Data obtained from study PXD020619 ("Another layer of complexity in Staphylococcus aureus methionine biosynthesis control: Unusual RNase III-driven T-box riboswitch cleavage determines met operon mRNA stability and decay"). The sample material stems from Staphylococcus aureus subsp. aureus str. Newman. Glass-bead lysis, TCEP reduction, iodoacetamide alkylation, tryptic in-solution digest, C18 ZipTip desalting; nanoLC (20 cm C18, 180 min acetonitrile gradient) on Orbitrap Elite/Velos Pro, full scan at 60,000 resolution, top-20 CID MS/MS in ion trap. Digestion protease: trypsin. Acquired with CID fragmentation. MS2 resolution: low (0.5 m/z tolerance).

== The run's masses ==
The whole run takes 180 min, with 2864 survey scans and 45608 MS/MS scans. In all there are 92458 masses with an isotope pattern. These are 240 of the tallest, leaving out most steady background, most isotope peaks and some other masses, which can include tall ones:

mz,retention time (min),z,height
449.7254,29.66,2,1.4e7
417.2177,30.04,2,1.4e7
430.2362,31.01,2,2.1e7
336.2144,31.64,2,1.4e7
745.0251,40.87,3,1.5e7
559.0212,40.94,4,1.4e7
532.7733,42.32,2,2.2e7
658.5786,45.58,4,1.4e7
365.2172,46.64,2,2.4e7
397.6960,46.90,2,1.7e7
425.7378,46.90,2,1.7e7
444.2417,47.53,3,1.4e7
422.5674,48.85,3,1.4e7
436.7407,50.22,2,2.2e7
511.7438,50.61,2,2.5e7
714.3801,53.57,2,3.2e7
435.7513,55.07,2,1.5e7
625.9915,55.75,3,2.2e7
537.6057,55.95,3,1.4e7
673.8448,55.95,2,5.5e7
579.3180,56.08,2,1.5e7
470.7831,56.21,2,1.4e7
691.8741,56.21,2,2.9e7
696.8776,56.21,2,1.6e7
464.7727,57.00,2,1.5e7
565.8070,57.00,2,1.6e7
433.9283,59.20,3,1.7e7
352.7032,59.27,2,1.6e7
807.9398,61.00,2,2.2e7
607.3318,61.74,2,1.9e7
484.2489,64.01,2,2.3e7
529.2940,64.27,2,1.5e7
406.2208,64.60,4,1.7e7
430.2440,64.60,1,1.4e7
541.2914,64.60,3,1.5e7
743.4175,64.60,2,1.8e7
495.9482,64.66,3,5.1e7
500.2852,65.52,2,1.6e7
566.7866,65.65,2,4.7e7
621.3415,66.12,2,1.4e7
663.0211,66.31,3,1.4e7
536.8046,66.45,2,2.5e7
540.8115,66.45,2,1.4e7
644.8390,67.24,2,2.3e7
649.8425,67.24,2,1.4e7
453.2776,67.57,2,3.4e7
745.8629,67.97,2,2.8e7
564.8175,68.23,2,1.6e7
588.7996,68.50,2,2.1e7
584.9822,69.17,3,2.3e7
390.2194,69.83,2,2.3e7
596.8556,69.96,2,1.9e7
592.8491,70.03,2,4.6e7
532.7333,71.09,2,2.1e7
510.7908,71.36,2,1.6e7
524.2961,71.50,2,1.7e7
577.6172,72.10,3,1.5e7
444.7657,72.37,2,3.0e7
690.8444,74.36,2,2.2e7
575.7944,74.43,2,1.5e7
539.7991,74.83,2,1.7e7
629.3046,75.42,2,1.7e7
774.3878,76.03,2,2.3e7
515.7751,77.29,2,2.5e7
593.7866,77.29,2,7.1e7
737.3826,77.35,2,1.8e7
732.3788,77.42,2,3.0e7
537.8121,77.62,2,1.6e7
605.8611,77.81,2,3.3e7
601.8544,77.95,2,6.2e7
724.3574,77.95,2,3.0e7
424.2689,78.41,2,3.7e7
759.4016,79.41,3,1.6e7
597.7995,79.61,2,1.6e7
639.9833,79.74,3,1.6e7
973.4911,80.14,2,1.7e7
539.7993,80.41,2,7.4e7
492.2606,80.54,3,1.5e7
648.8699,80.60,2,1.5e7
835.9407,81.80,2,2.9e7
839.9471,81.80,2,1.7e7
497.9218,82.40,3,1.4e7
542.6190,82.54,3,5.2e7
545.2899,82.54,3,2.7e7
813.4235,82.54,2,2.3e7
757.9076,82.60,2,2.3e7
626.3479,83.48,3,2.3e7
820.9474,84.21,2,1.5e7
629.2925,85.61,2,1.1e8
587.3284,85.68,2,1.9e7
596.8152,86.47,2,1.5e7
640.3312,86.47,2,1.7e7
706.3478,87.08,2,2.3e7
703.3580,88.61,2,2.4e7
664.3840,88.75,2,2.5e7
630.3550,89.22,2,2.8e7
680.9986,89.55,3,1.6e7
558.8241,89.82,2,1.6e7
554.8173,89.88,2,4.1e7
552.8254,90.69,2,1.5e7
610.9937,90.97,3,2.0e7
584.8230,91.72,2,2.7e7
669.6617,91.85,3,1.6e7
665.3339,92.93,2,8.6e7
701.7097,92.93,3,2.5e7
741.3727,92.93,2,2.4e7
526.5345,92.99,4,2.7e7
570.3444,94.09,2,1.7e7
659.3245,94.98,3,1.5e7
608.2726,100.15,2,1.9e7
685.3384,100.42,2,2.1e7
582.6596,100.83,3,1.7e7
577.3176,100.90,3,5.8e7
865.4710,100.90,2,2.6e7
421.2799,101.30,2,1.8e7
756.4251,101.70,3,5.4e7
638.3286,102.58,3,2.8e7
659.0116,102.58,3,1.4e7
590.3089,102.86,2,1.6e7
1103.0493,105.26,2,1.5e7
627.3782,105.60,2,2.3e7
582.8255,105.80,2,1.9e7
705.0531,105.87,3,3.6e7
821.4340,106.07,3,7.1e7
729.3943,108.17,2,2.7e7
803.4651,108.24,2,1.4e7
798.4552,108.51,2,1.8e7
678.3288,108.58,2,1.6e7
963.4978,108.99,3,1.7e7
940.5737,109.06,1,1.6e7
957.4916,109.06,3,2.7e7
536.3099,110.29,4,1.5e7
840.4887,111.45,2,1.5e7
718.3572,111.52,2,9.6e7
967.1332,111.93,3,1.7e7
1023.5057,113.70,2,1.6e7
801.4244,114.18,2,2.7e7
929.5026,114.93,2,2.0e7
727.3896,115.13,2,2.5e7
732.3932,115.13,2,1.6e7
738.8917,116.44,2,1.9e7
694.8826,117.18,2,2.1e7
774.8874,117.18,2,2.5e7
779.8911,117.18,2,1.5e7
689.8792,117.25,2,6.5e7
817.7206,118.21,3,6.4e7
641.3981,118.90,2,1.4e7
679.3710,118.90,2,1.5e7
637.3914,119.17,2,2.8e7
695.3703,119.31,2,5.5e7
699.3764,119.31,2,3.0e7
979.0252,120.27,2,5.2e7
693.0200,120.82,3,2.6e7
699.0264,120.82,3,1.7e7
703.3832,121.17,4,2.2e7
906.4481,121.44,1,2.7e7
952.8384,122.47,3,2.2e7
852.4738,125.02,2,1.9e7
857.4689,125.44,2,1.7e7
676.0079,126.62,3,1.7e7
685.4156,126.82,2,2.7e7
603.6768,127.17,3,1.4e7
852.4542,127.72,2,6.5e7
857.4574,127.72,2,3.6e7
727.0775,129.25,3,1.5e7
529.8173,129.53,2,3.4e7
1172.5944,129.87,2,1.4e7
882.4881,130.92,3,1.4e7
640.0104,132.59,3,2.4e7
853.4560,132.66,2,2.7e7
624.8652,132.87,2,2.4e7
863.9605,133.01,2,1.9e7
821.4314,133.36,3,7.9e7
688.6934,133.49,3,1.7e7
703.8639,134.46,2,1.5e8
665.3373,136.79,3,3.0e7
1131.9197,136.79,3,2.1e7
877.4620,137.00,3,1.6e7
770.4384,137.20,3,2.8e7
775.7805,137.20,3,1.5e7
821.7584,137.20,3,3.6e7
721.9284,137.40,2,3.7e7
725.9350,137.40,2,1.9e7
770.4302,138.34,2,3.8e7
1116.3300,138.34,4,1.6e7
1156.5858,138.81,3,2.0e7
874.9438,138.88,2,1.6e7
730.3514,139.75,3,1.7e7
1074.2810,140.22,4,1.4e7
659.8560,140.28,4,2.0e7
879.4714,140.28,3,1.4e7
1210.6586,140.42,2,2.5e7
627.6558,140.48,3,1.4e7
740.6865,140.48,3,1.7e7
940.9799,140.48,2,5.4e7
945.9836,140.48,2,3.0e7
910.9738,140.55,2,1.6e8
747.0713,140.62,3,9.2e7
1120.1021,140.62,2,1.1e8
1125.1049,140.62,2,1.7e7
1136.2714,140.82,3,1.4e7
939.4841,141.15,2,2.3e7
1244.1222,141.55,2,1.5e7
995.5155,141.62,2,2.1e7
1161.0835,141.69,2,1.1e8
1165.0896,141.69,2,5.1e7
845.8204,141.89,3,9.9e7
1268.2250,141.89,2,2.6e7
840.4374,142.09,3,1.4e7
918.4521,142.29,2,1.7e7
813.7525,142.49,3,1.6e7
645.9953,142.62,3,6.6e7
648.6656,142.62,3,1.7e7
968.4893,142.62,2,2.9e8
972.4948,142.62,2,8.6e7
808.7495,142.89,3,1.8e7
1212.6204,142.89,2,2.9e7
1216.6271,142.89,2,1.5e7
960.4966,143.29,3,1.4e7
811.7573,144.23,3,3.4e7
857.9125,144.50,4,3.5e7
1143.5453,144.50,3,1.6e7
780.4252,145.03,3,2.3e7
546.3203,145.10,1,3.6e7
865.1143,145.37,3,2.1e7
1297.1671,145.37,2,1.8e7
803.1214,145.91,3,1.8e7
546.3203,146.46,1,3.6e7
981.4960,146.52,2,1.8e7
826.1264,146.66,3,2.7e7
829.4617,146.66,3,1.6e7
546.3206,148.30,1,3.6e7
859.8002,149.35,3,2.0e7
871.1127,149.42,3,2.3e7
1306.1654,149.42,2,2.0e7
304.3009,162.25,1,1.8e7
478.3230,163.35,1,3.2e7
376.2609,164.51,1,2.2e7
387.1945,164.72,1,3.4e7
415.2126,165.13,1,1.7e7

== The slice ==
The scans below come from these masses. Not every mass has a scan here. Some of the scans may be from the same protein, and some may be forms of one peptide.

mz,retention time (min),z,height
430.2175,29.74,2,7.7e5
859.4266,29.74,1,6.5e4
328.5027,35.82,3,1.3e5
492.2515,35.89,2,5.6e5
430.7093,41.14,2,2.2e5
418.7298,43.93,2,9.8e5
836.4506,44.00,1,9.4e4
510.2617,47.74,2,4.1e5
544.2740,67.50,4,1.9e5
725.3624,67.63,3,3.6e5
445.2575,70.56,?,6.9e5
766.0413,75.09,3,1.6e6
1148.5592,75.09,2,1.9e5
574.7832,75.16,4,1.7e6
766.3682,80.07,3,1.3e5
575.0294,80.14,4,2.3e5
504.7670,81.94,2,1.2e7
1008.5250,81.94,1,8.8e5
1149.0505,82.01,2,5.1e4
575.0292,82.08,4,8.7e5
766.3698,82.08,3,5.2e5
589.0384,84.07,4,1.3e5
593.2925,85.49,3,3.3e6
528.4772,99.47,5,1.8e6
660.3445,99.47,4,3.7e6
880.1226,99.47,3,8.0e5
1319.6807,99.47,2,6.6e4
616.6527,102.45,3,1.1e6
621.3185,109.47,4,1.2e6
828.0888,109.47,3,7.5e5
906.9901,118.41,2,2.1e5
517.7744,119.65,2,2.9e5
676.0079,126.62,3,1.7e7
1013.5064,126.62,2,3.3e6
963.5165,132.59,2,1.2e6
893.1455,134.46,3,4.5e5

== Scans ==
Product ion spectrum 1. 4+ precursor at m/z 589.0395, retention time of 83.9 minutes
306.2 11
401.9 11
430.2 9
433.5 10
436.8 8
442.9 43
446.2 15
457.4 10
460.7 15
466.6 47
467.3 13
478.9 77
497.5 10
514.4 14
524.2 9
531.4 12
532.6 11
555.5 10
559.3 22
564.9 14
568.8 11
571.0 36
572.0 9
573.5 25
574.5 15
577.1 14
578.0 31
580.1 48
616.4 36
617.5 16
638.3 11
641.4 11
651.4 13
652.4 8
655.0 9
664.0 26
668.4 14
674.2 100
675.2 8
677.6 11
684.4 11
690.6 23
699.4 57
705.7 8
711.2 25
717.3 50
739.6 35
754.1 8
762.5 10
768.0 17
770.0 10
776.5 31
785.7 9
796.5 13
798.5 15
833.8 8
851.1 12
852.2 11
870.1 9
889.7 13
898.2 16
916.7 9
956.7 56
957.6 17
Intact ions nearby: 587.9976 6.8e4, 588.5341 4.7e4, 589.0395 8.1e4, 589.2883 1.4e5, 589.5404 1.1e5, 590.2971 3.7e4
Match: (+57.02)-FENKDANGQQHAPGWGLDALK
Confidence in the match: 75%
Alternatives: something else - 25%
Protein: Uncharacterized protein (NWMN_0347, A0A0H3K6W6), if the peptide is right
Fragment matches: 306.2 a(2), 442.9 b(11) 3+, 446.2 y(4), 466.6 b(12) 3+, 467.3 b(8) 2+, 478.9 y(9) 2+, 514.4 y(10) 2+, 531.4 b(9) 2+ or y(15) 3+, 559.3 y(5), 580.1 b(15) 3+, 616.4 y(6), 617.5 y(6) 13C, 664.0 b(11) 2+, 674.2 y(19) 3+, 699.4 b(12) 2+, 717.3 y(20) 3+, 739.6 y(14) 2+, 776.5 b(14) 2+, 796.5 y(15) 2+, 889.7 y(17) 2+, 898.2 b(16) 2+, 956.7 y(9), 957.6 y(9) 13C

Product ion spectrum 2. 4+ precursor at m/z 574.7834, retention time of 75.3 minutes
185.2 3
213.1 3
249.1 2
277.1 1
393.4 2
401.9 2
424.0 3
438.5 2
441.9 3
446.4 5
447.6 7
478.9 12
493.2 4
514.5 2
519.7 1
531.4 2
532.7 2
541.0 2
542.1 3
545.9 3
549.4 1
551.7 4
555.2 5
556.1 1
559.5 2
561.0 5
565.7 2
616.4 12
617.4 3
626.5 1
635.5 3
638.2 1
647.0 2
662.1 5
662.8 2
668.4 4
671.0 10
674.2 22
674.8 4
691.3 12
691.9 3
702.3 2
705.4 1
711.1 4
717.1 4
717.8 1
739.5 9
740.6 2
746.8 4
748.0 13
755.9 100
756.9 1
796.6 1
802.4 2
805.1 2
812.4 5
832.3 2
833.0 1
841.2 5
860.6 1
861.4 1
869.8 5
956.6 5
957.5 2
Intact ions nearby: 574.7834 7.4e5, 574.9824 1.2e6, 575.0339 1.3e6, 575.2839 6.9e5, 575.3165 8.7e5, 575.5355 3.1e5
Match: FENKDANGQQHAPGWGLDALK
Confidence in the match: 99%
Alternatives: none found
Protein: Uncharacterized protein (NWMN_0347, A0A0H3K6W6)
Fragment matches: 249.1 a(2), 446.4 y(4), 478.9 y(9) 2+, 559.5 y(5), 616.4 y(6), 635.5 b(11) 2+, 647.0 y(12) 2+, 671.0 b(12) 2+, 748.0 b(14) 2+, 841.2 b(15) 2+, 956.6 y(9), 957.5 y(9) 13C

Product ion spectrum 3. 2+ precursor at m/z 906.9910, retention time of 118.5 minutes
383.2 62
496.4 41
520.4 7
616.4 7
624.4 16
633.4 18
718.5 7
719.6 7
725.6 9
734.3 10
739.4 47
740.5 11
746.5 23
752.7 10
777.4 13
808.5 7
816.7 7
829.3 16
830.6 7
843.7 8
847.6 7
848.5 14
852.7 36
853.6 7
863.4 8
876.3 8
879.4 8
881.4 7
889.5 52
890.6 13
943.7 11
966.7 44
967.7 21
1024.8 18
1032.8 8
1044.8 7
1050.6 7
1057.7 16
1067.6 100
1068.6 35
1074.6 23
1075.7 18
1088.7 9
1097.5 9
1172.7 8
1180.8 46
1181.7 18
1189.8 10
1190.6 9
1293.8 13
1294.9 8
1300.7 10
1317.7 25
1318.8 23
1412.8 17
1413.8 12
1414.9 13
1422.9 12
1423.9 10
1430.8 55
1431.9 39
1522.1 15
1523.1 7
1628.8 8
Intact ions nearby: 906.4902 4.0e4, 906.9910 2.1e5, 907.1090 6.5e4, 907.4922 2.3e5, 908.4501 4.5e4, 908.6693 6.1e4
Match: YQVELLTNLDQLPTR(+10.01)
Confidence in the match: 99%
Alternatives: none found
Protein: Uncharacterized protein (NWMN_0347, A0A0H3K6W6)
Fragment matches: 383.2 y(3), 496.4 y(4), 520.4 b(4), 616.4 b(5)-NH3, 624.4 y(5), 633.4 b(5), 718.5 a(6), 739.4 y(6), 740.5 y(6) 13C, 746.5 b(6), 752.7 y(13)-H2O 2+, 816.7 y(14)-H2O 2+, 847.6 b(7), 852.7 y(7), 853.6 y(7) 13C, 943.7 b(8)-H2O, 966.7 y(8), 967.7 y(8) 13C, 1050.6 y(9)-NH3, 1057.7 b(9)-NH3, 1067.6 y(9), 1068.6 y(9) 13C, 1074.6 b(9), 1075.7 b(9) 13C, 1172.7 b(10)-NH3, 1180.8 y(10), 1181.7 y(10) 13C, 1189.8 b(10), 1190.6 b(10) 13C, 1293.8 y(11), 1294.9 y(11) 13C, 1300.7 b(11)-NH3, 1317.7 b(11), 1318.8 b(11) 13C, 1412.8 b(12)-H2O, 1422.9 y(12), 1423.9 y(12) 13C, 1430.8 b(12), 1431.9 b(12) 13C, 1522.1 y(13), 1523.1 y(13) 13C, 1628.8 b(14)

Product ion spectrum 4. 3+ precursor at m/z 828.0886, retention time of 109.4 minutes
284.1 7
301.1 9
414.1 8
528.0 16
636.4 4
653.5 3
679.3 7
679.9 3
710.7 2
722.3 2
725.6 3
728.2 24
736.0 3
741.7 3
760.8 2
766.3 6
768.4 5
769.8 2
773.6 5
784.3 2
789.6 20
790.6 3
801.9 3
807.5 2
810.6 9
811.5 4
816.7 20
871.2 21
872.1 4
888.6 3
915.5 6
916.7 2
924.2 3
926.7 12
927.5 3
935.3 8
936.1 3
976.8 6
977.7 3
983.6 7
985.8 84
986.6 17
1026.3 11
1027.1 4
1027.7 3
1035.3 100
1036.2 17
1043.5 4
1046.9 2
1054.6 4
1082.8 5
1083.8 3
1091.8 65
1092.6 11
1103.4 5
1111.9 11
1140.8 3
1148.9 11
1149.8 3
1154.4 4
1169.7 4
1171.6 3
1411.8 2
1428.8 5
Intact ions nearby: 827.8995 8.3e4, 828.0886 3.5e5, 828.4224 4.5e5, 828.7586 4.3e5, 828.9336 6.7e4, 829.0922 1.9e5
Match: WNIVTQYGTHIDAPIHFVENK
Confidence in the match: 99%
Alternatives: none found
Protein: Uncharacterized protein (NWMN_0347, A0A0H3K6W6)
Fragment matches: 284.1 b(2)-NH3, 301.1 b(2), 414.1 b(3), 528.0 y(9) 2+, 636.4 y(5), 728.2 y(19) 3+, 760.8 y(13) 2+, 789.6 y(14) 2+, 871.2 y(15) 2+, 924.2 b(16) 2+, 983.6 y(8), 985.8 y(17) 2+, 1026.3 y(18)-H2O 2+ or y(18)-NH3 2+, 1035.3 y(18) 2+, 1054.6 y(9), 1091.8 y(19) 2+, 1111.9 b(19) 2+, 1148.9 y(20) 2+, 1169.7 y(10), 1428.8 b(12)

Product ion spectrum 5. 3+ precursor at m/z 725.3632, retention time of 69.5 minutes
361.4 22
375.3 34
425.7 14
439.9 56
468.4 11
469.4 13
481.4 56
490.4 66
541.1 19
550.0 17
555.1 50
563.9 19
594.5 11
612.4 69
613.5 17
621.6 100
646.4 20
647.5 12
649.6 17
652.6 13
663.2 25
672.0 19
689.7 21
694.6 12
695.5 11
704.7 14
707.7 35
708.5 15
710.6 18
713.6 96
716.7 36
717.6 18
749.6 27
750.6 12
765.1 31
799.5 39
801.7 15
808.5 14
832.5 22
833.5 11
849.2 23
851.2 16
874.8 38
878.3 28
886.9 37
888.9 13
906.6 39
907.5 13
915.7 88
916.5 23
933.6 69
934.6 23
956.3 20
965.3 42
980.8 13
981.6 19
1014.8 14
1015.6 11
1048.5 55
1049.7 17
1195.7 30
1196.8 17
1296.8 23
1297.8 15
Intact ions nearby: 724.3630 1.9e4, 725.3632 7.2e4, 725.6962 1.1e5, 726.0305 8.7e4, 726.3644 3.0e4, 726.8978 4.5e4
Match: RVEAVGHETFDTDASVDVVK
Confidence in the match: 99%
Alternatives: none found
Protein: Uncharacterized protein (NWMN_0347, A0A0H3K6W6)
Fragment matches: 375.3 b(7) 2+, 439.9 b(8) 2+, 490.4 b(9) 2+, 563.9 b(10) 2+, 594.5 b(6)-H2O, 612.4 b(6), 613.5 b(6) 13C, 621.6 b(11) 2+, 646.4 y(6), 672.0 b(12) 2+, 713.6 y(13) 2+, 749.6 b(7), 750.6 b(7) 13C, 765.1 b(14) 2+, 799.5 b(15)-H2O 2+, 808.5 b(15) 2+, 832.5 y(8), 833.5 y(8) 13C, 878.3 b(8), 906.6 b(17)-H2O 2+, 915.7 b(17) 2+, 933.6 y(9), 934.6 y(9) 13C, 965.3 b(18) 2+, 1014.8 b(19) 2+, 1048.5 y(10), 1049.7 y(10) 13C, 1195.7 y(11), 1196.8 y(11) 13C, 1296.8 y(12), 1297.8 y(12) 13C

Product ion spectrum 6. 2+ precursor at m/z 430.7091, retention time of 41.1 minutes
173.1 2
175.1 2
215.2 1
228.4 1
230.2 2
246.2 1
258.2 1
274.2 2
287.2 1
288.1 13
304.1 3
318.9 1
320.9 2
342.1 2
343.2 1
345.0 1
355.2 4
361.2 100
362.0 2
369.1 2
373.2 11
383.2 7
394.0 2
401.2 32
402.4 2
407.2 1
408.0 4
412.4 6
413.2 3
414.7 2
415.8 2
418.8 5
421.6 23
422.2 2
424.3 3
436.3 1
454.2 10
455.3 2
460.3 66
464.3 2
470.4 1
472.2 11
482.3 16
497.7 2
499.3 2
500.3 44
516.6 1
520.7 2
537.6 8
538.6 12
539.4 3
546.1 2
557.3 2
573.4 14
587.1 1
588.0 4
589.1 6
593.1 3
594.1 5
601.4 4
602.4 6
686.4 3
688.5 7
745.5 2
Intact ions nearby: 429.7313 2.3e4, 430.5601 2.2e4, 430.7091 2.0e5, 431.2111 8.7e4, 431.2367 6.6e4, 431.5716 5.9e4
Match: N(+0.98)GDLVGER
Confidence in the match: 99%
Alternatives: none found
Protein: Uncharacterized protein (NWMN_0347, A0A0H3K6W6)
Fragment matches: 173.1 b(2), 288.1 b(3), 304.1 y(2), 361.2 y(3), 373.2 y(7) 2+ or a(4), 383.2 b(4)-H2O, 401.2 b(4), 421.6 precursor-H2O 2+, 460.3 y(4), 472.2 a(5), 482.3 b(5)-H2O, 500.3 b(5), 573.4 y(5), 686.4 b(7), 688.5 y(6), 745.5 y(7)

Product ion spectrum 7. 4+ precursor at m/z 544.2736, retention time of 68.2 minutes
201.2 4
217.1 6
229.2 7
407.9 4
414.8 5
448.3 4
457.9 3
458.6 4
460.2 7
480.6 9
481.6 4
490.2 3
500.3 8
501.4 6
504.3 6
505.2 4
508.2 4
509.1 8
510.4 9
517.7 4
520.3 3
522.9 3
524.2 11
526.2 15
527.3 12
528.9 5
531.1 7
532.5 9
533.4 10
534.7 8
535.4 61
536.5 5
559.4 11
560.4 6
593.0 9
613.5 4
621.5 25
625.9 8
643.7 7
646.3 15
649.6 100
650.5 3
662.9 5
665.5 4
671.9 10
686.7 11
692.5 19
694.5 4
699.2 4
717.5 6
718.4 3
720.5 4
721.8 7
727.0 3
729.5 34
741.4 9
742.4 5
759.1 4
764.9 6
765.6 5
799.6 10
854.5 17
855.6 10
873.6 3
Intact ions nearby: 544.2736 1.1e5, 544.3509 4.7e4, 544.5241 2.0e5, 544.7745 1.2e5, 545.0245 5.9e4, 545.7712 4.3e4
Same neutral mass as scan 5, at another charge. Shared peaks include that scan's b(11) 2+, b(12) 2+, b(14) 2+ and y(6).
Match: RVEAVGHETFDTDASVDVVK
Confidence in the match: 90%
Alternatives: none found
Protein: Uncharacterized protein (NWMN_0347, A0A0H3K6W6)
Fragment matches: 460.2 y(4), 510.4 b(14) 3+, 559.4 y(5), 621.5 b(11) 2+, 646.3 y(6), 671.9 b(12) 2+, 717.5 y(7), 729.5 b(13) 2+, 764.9 b(14) 2+, 799.6 b(15)-H2O 2+

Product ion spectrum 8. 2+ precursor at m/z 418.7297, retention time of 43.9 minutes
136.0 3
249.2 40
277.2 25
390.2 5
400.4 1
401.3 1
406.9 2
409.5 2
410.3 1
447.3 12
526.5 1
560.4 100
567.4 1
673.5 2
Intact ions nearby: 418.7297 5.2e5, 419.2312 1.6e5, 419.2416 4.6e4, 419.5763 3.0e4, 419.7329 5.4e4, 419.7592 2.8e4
Match: YILGQDK
Confidence in the match: 99%
Alternatives: none found
Protein: Uncharacterized protein (NWMN_0347, A0A0H3K6W6)
Fragment matches: 249.2 a(2), 277.2 b(2), 447.3 y(4) or b(4), 560.4 y(5)

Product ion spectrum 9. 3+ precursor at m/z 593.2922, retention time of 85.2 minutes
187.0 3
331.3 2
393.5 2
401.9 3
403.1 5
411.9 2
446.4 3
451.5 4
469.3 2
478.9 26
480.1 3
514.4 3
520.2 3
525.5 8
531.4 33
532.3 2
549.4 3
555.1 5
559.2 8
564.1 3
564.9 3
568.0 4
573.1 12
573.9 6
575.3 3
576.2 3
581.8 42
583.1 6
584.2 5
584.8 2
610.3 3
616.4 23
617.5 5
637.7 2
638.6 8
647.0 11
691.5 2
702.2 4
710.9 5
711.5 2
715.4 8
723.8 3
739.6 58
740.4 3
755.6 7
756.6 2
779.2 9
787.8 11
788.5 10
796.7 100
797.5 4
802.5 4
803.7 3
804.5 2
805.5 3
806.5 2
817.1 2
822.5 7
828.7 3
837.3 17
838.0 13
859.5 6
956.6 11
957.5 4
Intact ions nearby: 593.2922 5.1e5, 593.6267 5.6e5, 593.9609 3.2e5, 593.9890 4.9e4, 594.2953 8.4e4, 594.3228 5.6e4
Relative to scan 2, this peptide measures about 518.25 Da lighter. The peaks in common include that scan's y(4), y(6), y(9), y(9) 2+ and y(12) 2+. Shifted by that mass, divided by the ion's charge: that scan's b(12) 2+ to 411.9 (b(8) 2+ here), b(15) 2+ to 581.8 (b(11) 2+ here).
Match: DANGQQHAPGWGLDALK
Confidence in the match: 99%
Alternatives: none found
Protein: Uncharacterized protein (NWMN_0347, A0A0H3K6W6)
Fragment matches: 331.3 y(3), 411.9 b(8) 2+, 446.4 y(4), 478.9 y(9) 2+, 514.4 y(10) 2+, 531.4 y(15) 3+, 581.8 b(11) 2+, 610.3 b(12) 2+, 616.4 y(6), 617.5 y(6) 13C, 647.0 y(12) 2+, 710.9 y(13) 2+, 715.4 b(14)-H2O 2+, 739.6 y(14) 2+, 796.7 y(15) 2+, 802.5 y(7), 822.5 b(8), 859.5 y(8), 956.6 y(9), 957.5 y(9) 13C

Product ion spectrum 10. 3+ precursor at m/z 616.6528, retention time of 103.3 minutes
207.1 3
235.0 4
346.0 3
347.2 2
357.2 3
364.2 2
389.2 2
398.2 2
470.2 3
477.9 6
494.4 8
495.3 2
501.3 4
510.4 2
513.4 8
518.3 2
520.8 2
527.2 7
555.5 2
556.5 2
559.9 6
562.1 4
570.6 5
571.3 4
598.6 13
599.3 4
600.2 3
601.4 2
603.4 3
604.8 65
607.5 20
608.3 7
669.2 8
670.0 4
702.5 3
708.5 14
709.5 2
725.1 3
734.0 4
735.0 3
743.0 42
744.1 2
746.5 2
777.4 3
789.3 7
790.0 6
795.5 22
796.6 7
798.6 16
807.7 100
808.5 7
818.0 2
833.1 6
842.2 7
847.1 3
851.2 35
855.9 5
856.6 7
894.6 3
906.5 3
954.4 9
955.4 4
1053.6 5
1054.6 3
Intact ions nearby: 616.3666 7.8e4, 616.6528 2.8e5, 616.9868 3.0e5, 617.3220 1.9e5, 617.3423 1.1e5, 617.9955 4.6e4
Match: FSEFEKGEVSTLFTVK
Confidence in the match: 99%
Alternatives: none found
Protein: Uncharacterized protein (NWMN_0347, A0A0H3K6W6)
Fragment matches: 364.2 b(3), 477.9 b(8) 2+, 494.4 y(4), 495.3 y(4) 13C, 604.8 y(11) 2+, 607.5 y(5), 608.3 y(5) 13C, 708.5 y(6), 709.5 y(6) 13C, 743.0 y(13) 2+, 795.5 y(7), 796.6 y(7) 13C, 798.6 y(14)-H2O 2+, 807.7 y(14) 2+, 851.2 y(15) 2+, 894.6 y(8), 954.4 b(8), 955.4 b(8) 13C, 1053.6 b(9), 1054.6 b(9) 13C

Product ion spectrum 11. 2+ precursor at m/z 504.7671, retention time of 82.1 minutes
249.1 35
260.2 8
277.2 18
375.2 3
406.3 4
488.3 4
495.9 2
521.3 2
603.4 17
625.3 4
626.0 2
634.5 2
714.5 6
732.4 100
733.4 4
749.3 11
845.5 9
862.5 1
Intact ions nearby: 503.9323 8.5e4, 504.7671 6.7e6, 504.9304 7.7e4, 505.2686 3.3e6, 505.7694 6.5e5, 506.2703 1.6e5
Match: YLEDIDLK
Confidence in the match: 99%
Alternatives: none found
Protein: Uncharacterized protein (NWMN_0347, A0A0H3K6W6)
Fragment matches: 249.1 a(2), 260.2 y(2), 277.2 b(2), 375.2 y(3), 406.3 b(3), 488.3 y(4), 495.9 precursor-H2O 2+, 521.3 b(4), 603.4 y(5), 714.5 y(6)-H2O, 732.4 y(6), 733.4 y(6) 13C, 749.3 b(6), 845.5 y(7), 862.5 b(7)

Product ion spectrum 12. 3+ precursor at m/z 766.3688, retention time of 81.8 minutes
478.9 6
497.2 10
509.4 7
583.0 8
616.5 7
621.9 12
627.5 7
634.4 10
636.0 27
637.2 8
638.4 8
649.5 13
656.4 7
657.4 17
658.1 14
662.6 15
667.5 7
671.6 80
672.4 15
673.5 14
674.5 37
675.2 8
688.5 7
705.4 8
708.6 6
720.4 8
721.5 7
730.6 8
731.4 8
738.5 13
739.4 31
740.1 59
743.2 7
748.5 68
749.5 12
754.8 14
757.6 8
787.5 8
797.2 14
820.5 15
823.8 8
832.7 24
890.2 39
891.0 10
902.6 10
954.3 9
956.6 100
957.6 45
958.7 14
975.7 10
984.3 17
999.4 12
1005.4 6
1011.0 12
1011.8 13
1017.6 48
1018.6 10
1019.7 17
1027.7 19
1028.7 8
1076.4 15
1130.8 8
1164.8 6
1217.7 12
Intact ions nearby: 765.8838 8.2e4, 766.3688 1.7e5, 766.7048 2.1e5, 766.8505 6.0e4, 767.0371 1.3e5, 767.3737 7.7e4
Compared with scan 2, this peptide measures about 0.98 Da heavier. Recurring here: scan 2's b(11) 2+, y(6), y(9) and y(9) 2+.
Match: FENKDAN(+0.98)GQQHAPGWGLDALK
Confidence in the match: 98%
Alternatives: none found
Protein: Uncharacterized protein (NWMN_0347, A0A0H3K6W6)
Fragment matches: 478.9 y(9) 2+, 583.0 y(11) 2+, 616.5 y(6), 634.4 b(5), 636.0 b(11) 2+, 662.6 b(12)-H2O 2+, 671.6 b(12) 2+, 674.5 y(19) 3+, 688.5 b(6)-NH3, 705.4 b(6), 739.4 y(14) 2+, 748.5 b(14) 2+, 797.2 y(15) 2+, 820.5 b(7), 832.7 y(16) 2+ or b(15)-H2O 2+, 890.2 y(17) 2+, 954.3 y(18) 2+, 956.6 y(9), 957.6 y(9) 13C, 984.3 b(18) 2+, 1005.4 b(9), 1019.7 b(19) 2+, 1027.7 y(10), 1028.7 y(10) 13C, 1076.4 b(20) 2+, 1164.8 y(11)

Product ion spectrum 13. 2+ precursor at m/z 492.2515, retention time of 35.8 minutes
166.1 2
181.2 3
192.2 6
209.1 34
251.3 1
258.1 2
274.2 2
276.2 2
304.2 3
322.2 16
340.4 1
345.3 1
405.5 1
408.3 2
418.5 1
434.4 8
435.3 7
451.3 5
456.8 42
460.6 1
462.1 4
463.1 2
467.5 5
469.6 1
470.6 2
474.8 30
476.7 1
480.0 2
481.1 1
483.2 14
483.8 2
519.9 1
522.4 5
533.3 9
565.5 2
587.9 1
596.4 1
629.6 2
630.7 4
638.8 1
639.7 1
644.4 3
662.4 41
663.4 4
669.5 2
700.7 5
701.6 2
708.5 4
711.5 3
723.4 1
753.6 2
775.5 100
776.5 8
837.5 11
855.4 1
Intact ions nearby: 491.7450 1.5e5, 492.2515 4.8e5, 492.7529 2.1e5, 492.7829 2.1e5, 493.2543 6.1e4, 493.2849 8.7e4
Match: AHIEAWEK
Confidence in the match: 99%
Alternatives: none found
Protein: Uncharacterized protein (NWMN_0347, A0A0H3K6W6)
Fragment matches: 181.2 a(2), 192.2 b(2)-NH3, 209.1 b(2), 304.2 b(3)-H2O, 322.2 b(3), 451.3 b(4), 456.8 y(7) 2+, 483.2 precursor-H2O 2+, 522.4 b(5), 533.3 y(4), 644.4 y(5)-H2O, 662.4 y(5), 663.4 y(5) 13C, 708.5 b(6), 775.5 y(6), 776.5 y(6) 13C, 837.5 b(7)

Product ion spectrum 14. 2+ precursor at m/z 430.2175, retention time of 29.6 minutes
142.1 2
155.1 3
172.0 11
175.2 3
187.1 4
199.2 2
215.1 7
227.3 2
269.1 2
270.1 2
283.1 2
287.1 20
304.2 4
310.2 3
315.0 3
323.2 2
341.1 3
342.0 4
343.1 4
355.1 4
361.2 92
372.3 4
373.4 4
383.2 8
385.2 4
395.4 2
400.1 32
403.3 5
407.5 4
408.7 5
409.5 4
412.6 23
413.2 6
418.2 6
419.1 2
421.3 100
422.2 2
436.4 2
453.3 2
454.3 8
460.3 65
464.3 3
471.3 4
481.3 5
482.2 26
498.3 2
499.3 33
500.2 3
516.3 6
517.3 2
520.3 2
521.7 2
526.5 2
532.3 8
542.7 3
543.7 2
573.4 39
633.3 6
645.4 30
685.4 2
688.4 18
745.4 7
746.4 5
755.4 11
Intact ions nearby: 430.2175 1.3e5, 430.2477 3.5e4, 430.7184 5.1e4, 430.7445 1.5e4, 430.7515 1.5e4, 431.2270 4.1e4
Against scan 6, this peptide measures about 0.98 Da lighter. Recurring here: that scan's y(2), y(3), y(4), y(5), y(6) and y(7).
Match: NGDLVGER
Confidence in the match: 99%
Alternatives: none found
Protein: Uncharacterized protein (NWMN_0347, A0A0H3K6W6)
Fragment matches: 155.1 b(2)-NH3, 172.0 b(2), 175.2 y(1), 269.1 b(3)-H2O, 287.1 b(3), 304.2 y(2), 361.2 y(3), 383.2 b(4)-NH3, 400.1 b(4), 421.3 precursor-H2O 2+, 460.3 y(4), 471.3 a(5), 481.3 b(5)-H2O, 482.2 b(5)-NH3, 499.3 b(5), 500.2 b(5) 13C, 573.4 y(5), 685.4 b(7), 688.4 y(6), 745.4 y(7)

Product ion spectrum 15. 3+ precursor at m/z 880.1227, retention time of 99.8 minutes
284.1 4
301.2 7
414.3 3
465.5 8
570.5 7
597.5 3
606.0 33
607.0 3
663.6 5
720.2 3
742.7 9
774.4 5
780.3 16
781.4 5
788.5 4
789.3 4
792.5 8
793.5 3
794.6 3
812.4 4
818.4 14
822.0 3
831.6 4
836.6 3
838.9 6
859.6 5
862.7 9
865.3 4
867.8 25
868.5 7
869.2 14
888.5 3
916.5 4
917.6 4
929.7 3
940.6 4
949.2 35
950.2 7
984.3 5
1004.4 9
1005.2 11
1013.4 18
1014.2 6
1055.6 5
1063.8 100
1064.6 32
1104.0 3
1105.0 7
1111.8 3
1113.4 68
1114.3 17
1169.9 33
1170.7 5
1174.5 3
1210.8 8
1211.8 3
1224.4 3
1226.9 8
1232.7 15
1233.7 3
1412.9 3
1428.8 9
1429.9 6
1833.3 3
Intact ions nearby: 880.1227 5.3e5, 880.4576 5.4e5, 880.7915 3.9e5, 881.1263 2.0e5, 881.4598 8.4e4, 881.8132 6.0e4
Relative to scan 4, the neutral mass is about 156.10 Da heavier. Recurring here: that scan's b(2), b(3), b(12) and b(19) 2+. Shifted by that mass, divided by the ion's charge: scan 4's y(5) to 792.5 (y(6) here), y(9) to 1210.8 (y(10) here), y(9) 2+ to 606.0 (y(10) 2+ here), y(14) 2+ to 867.8 (y(15) 2+ here), y(15) 2+ to 949.2 (y(16) 2+ here).
Match: WNIVTQYGTHIDAPIHFVENKR
Confidence in the match: 99%
Alternatives: none found
Protein: Uncharacterized protein (NWMN_0347, A0A0H3K6W6)
Fragment matches: 301.2 b(2), 414.3 b(3), 465.5 y(7) 2+, 570.5 y(9) 2+, 597.5 b(5)-NH3, 606.0 y(10) 2+, 663.6 y(11) 2+, 720.2 y(12) 2+, 742.7 b(6) or y(19) 3+, 780.3 y(20) 3+ or y(13)-NH3 2+, 788.5 y(13) 2+, 792.5 y(6), 793.5 y(6) 13C, 818.4 y(21) 3+, 867.8 y(15) 2+, 888.5 b(7)-NH3, 929.7 y(7), 949.2 y(16) 2+, 1004.4 y(17)-H2O 2+, 1013.4 y(17) 2+, 1063.8 y(18) 2+, 1111.8 b(19) 2+, 1113.4 y(19) 2+, 1169.9 y(20) 2+, 1210.8 y(10), 1211.8 y(10) 13C, 1226.9 y(21) 2+, 1232.7 b(21) 2+, 1428.8 b(12), 1429.9 b(12) 13C

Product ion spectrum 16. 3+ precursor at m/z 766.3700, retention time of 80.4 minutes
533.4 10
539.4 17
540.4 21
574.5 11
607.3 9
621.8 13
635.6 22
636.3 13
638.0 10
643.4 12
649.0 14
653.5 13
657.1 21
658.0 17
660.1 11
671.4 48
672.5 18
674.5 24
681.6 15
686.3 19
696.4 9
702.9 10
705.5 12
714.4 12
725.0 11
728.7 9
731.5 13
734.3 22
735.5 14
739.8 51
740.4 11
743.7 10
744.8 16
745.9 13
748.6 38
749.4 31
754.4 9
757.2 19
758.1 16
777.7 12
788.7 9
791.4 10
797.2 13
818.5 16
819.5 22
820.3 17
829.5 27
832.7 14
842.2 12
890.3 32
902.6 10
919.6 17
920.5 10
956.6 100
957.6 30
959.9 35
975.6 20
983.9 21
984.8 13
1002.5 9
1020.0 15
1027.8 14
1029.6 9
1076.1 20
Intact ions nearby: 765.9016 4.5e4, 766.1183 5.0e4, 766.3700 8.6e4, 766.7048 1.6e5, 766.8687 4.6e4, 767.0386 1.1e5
Same precursor as scan 12. Shared peaks include that scan's b(6), b(12) 2+, b(14) 2+, y(9), y(14) 2+, y(15) 2+ and y(17) 2+.
Match: FENKDAN(+0.98)GQQHAPGWGLDALK
Confidence in the match: 90%
Alternatives: none found
Protein: Uncharacterized protein (NWMN_0347, A0A0H3K6W6)
Fragment matches: 671.4 b(12) 2+, 705.5 b(6), 739.8 y(14) 2+, 748.6 b(14) 2+, 797.2 y(15) 2+, 832.7 y(16) 2+ or b(15)-H2O 2+, 890.3 y(17) 2+, 956.6 y(9), 957.6 y(9) 13C

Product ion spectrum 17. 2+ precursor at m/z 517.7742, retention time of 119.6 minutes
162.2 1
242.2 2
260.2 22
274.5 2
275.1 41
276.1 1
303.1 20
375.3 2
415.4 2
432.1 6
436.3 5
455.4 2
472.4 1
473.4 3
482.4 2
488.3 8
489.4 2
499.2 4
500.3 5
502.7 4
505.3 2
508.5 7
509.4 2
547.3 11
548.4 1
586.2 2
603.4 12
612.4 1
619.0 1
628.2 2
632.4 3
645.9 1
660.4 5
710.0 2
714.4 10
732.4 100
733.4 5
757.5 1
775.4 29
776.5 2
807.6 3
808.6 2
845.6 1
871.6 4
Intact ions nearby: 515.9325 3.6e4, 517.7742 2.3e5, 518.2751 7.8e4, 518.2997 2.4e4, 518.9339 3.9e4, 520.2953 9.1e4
Against scan 11, the neutral mass is about 26.01 Da heavier. The peaks in common include scan 11's y(2), y(4), y(5) and y(6). Shifted by that mass: scan 11's b(2) to 303.1, b(3) to 432.1, b(4) to 547.3, b(6) to 775.4.
Match: (+26.02)-YLEDIDLK
Confidence in the match: 80%
Alternatives: something else - 20%
Protein: Uncharacterized protein (NWMN_0347, A0A0H3K6W6), if the peptide is right
Fragment matches: 242.2 y(2)-H2O, 260.2 y(2), 275.1 a(2), 303.1 b(2), 432.1 b(3), 488.3 y(4), 489.4 y(4) 13C, 547.3 b(4), 548.4 b(4) 13C, 603.4 y(5), 632.4 a(5), 660.4 b(5), 714.4 y(6)-H2O, 732.4 y(6), 733.4 y(6) 13C, 775.4 b(6), 776.5 b(6) 13C

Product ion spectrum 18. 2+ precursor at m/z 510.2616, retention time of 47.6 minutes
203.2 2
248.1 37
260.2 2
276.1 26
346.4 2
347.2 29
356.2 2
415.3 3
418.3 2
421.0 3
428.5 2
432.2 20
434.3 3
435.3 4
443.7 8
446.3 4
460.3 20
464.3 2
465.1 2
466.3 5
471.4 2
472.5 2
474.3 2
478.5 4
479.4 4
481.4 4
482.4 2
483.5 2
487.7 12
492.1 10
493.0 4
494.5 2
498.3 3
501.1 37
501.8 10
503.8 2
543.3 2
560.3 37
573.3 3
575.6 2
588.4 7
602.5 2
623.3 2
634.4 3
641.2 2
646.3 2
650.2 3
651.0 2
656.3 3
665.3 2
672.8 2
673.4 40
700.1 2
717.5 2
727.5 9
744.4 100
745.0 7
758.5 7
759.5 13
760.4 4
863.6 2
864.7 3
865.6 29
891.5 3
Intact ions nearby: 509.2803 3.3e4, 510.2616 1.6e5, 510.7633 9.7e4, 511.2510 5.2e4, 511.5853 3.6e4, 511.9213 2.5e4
Match: (+57.02)-AFAIKPSND
Confidence in the match: 85%
Alternatives: something else - 15%
Protein: Uncharacterized protein (NWMN_0347, A0A0H3K6W6)
Fragment matches: 248.1 y(2), 276.1 b(2), 347.2 b(3), 432.2 y(4), 443.7 b(8) 2+, 446.3 y(8) 2+, 460.3 b(4), 501.1 precursor-H2O 2+, 543.3 y(5)-NH3, 560.3 y(5), 588.4 b(5), 656.3 y(6)-NH3, 673.4 y(6), 744.4 y(7), 891.5 y(8)

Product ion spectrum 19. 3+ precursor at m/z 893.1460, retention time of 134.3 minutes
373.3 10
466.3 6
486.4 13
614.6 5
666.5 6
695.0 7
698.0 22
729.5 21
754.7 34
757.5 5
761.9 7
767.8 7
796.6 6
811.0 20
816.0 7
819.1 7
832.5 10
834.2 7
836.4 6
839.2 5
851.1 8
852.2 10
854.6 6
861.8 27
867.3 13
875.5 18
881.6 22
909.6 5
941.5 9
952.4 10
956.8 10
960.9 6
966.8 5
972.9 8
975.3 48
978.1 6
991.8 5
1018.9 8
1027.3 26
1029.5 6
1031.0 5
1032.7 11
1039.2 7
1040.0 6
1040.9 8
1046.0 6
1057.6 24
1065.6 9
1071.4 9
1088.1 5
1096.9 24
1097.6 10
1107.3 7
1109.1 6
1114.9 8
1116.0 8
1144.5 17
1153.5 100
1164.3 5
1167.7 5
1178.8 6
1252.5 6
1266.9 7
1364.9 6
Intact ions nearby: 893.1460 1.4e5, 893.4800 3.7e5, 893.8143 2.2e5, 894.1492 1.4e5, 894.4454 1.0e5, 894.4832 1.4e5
Match: (+57.02)-YILGQDKYQVELLTNLDQLPTR
Confidence in the match: 40%
Alternatives: YILGQDK(+57.02)YQVELLTNLDQLPTR - 20%; YILGQD(+57.02)KYQVELLTNLDQLPTR - 10%; something else - 30%
These differ only in where the modification sits.
Protein: Uncharacterized protein (NWMN_0347, A0A0H3K6W6), if the peptide is right
Fragment matches for the first candidate: 373.3 y(3), 486.4 y(4), 698.0 b(11) 2+ or y(12)-H2O 2+, 729.5 y(6), 754.7 b(12) 2+, 811.0 b(13) 2+, 861.8 b(14) 2+, 875.5 b(7), 909.6 b(15)-H2O 2+, 975.3 b(16) 2+, 1032.7 b(17) 2+, 1057.6 y(9), 1096.9 b(18) 2+, 1153.5 b(19) 2+

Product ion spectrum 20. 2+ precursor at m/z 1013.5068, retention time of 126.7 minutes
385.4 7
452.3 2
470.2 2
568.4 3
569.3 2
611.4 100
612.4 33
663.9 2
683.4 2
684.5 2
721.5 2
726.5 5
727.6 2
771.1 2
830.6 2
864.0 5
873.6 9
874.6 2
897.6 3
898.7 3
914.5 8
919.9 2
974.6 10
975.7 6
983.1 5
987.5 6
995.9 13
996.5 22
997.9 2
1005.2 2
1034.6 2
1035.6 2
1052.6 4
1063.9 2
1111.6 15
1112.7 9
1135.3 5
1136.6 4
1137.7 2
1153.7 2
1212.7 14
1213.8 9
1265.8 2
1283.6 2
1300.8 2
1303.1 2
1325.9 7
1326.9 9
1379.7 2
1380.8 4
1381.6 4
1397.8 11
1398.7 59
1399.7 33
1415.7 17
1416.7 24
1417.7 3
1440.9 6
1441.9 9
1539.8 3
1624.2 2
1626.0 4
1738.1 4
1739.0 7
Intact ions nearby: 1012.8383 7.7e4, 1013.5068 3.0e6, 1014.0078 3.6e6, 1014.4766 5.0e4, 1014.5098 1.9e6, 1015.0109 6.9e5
Match: QATWVDLTHTFDPEIPR
Confidence in the match: 99%
Alternatives: none found
Protein: Uncharacterized protein (NWMN_0347, A0A0H3K6W6)
Fragment matches: 385.4 y(3), 568.4 b(5)-H2O, 611.4 y(5), 612.4 y(5) 13C, 683.4 b(6)-H2O, 684.5 b(6)-NH3, 726.5 y(6), 727.6 y(6) 13C, 873.6 y(7), 874.6 y(7) 13C, 897.6 b(8)-H2O, 974.6 y(8), 975.7 y(8) 13C, 1034.6 b(9)-H2O, 1052.6 b(9), 1111.6 y(9), 1112.7 y(9) 13C, 1153.7 b(10), 1212.7 y(10), 1213.8 y(10) 13C, 1300.8 b(11), 1325.9 y(11), 1397.8 b(12)-H2O, 1398.7 b(12)-NH3, 1399.7 b(12)-NH3 13C, 1415.7 b(12), 1440.9 y(12), 1539.8 y(13)

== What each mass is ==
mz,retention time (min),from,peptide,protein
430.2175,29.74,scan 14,NGDLVGER,Uncharacterized protein (A0A0H3K6W6)
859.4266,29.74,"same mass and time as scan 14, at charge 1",NGDLVGER,Uncharacterized protein (A0A0H3K6W6)
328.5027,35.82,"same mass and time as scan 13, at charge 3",AHIEAWEK,Uncharacterized protein (A0A0H3K6W6)
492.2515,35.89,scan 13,AHIEAWEK,Uncharacterized protein (A0A0H3K6W6)
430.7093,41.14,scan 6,N(+0.98)GDLVGER,Uncharacterized protein (A0A0H3K6W6)
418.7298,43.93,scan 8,YILGQDK,Uncharacterized protein (A0A0H3K6W6)
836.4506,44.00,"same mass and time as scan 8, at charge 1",YILGQDK,Uncharacterized protein (A0A0H3K6W6)
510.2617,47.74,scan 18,(+57.02)-AFAIKPSND,Uncharacterized protein (A0A0H3K6W6)
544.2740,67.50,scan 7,RVEAVGHETFDTDASVDVVK,Uncharacterized protein (A0A0H3K6W6)
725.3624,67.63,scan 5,RVEAVGHETFDTDASVDVVK,Uncharacterized protein (A0A0H3K6W6)
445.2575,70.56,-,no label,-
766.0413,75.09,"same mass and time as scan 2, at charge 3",FENKDANGQQHAPGWGLDALK,Uncharacterized protein (A0A0H3K6W6)
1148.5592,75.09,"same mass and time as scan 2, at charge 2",FENKDANGQQHAPGWGLDALK,Uncharacterized protein (A0A0H3K6W6)
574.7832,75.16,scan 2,FENKDANGQQHAPGWGLDALK,Uncharacterized protein (A0A0H3K6W6)
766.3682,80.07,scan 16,FENKDAN(+0.98)GQQHAPGWGLDALK,Uncharacterized protein (A0A0H3K6W6)
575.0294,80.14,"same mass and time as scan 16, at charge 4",FENKDAN(+0.98)GQQHAPGWGLDALK,Uncharacterized protein (A0A0H3K6W6)
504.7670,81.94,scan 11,YLEDIDLK,Uncharacterized protein (A0A0H3K6W6)
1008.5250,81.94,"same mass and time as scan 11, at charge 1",YLEDIDLK,Uncharacterized protein (A0A0H3K6W6)
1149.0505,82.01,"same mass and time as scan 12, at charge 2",FENKDAN(+0.98)GQQHAPGWGLDALK,Uncharacterized protein (A0A0H3K6W6)
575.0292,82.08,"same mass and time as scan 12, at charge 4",FENKDAN(+0.98)GQQHAPGWGLDALK,Uncharacterized protein (A0A0H3K6W6)
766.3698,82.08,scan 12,FENKDAN(+0.98)GQQHAPGWGLDALK,Uncharacterized protein (A0A0H3K6W6)
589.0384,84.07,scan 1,(+57.02)-FENKDANGQQHAPGWGLDALK (uncertain),"Uncharacterized protein (A0A0H3K6W6), if the peptide is right"
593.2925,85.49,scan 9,DANGQQHAPGWGLDALK,Uncharacterized protein (A0A0H3K6W6)
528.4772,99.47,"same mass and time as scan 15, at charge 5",WNIVTQYGTHIDAPIHFVENKR,Uncharacterized protein (A0A0H3K6W6)
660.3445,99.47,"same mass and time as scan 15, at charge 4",WNIVTQYGTHIDAPIHFVENKR,Uncharacterized protein (A0A0H3K6W6)
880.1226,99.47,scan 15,WNIVTQYGTHIDAPIHFVENKR,Uncharacterized protein (A0A0H3K6W6)
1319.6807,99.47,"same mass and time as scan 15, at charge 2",WNIVTQYGTHIDAPIHFVENKR,Uncharacterized protein (A0A0H3K6W6)
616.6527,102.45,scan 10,FSEFEKGEVSTLFTVK,Uncharacterized protein (A0A0H3K6W6)
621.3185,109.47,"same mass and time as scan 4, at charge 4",WNIVTQYGTHIDAPIHFVENK,Uncharacterized protein (A0A0H3K6W6)
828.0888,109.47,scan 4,WNIVTQYGTHIDAPIHFVENK,Uncharacterized protein (A0A0H3K6W6)
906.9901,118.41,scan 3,YQVELLTNLDQLPTR(+10.01),Uncharacterized protein (A0A0H3K6W6)
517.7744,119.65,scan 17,(+26.02)-YLEDIDLK (uncertain),"Uncharacterized protein (A0A0H3K6W6), if the peptide is right"
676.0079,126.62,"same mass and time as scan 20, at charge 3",QATWVDLTHTFDPEIPR,Uncharacterized protein (A0A0H3K6W6)
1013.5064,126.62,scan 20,QATWVDLTHTFDPEIPR,Uncharacterized protein (A0A0H3K6W6)
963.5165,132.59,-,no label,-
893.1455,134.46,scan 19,(+57.02)-YILGQDKYQVELLTNLDQLPTR (only a guess),"Uncharacterized protein (A0A0H3K6W6), if the peptide is right"

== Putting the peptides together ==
- Scans 2, 3, 4, 5, 6, 7, 8, 9, 10, 11, 12, 13, 14, 15, 16, 18 and 20: 13 peptides of Uncharacterized protein (NWMN_0347, A0A0H3K6W6). These scans cover residues 15-47, 56-85, 111-118, 145-165, 172-221 and 242-250 of its 250 residues. Scans 1, 17 and 19 may belong here too.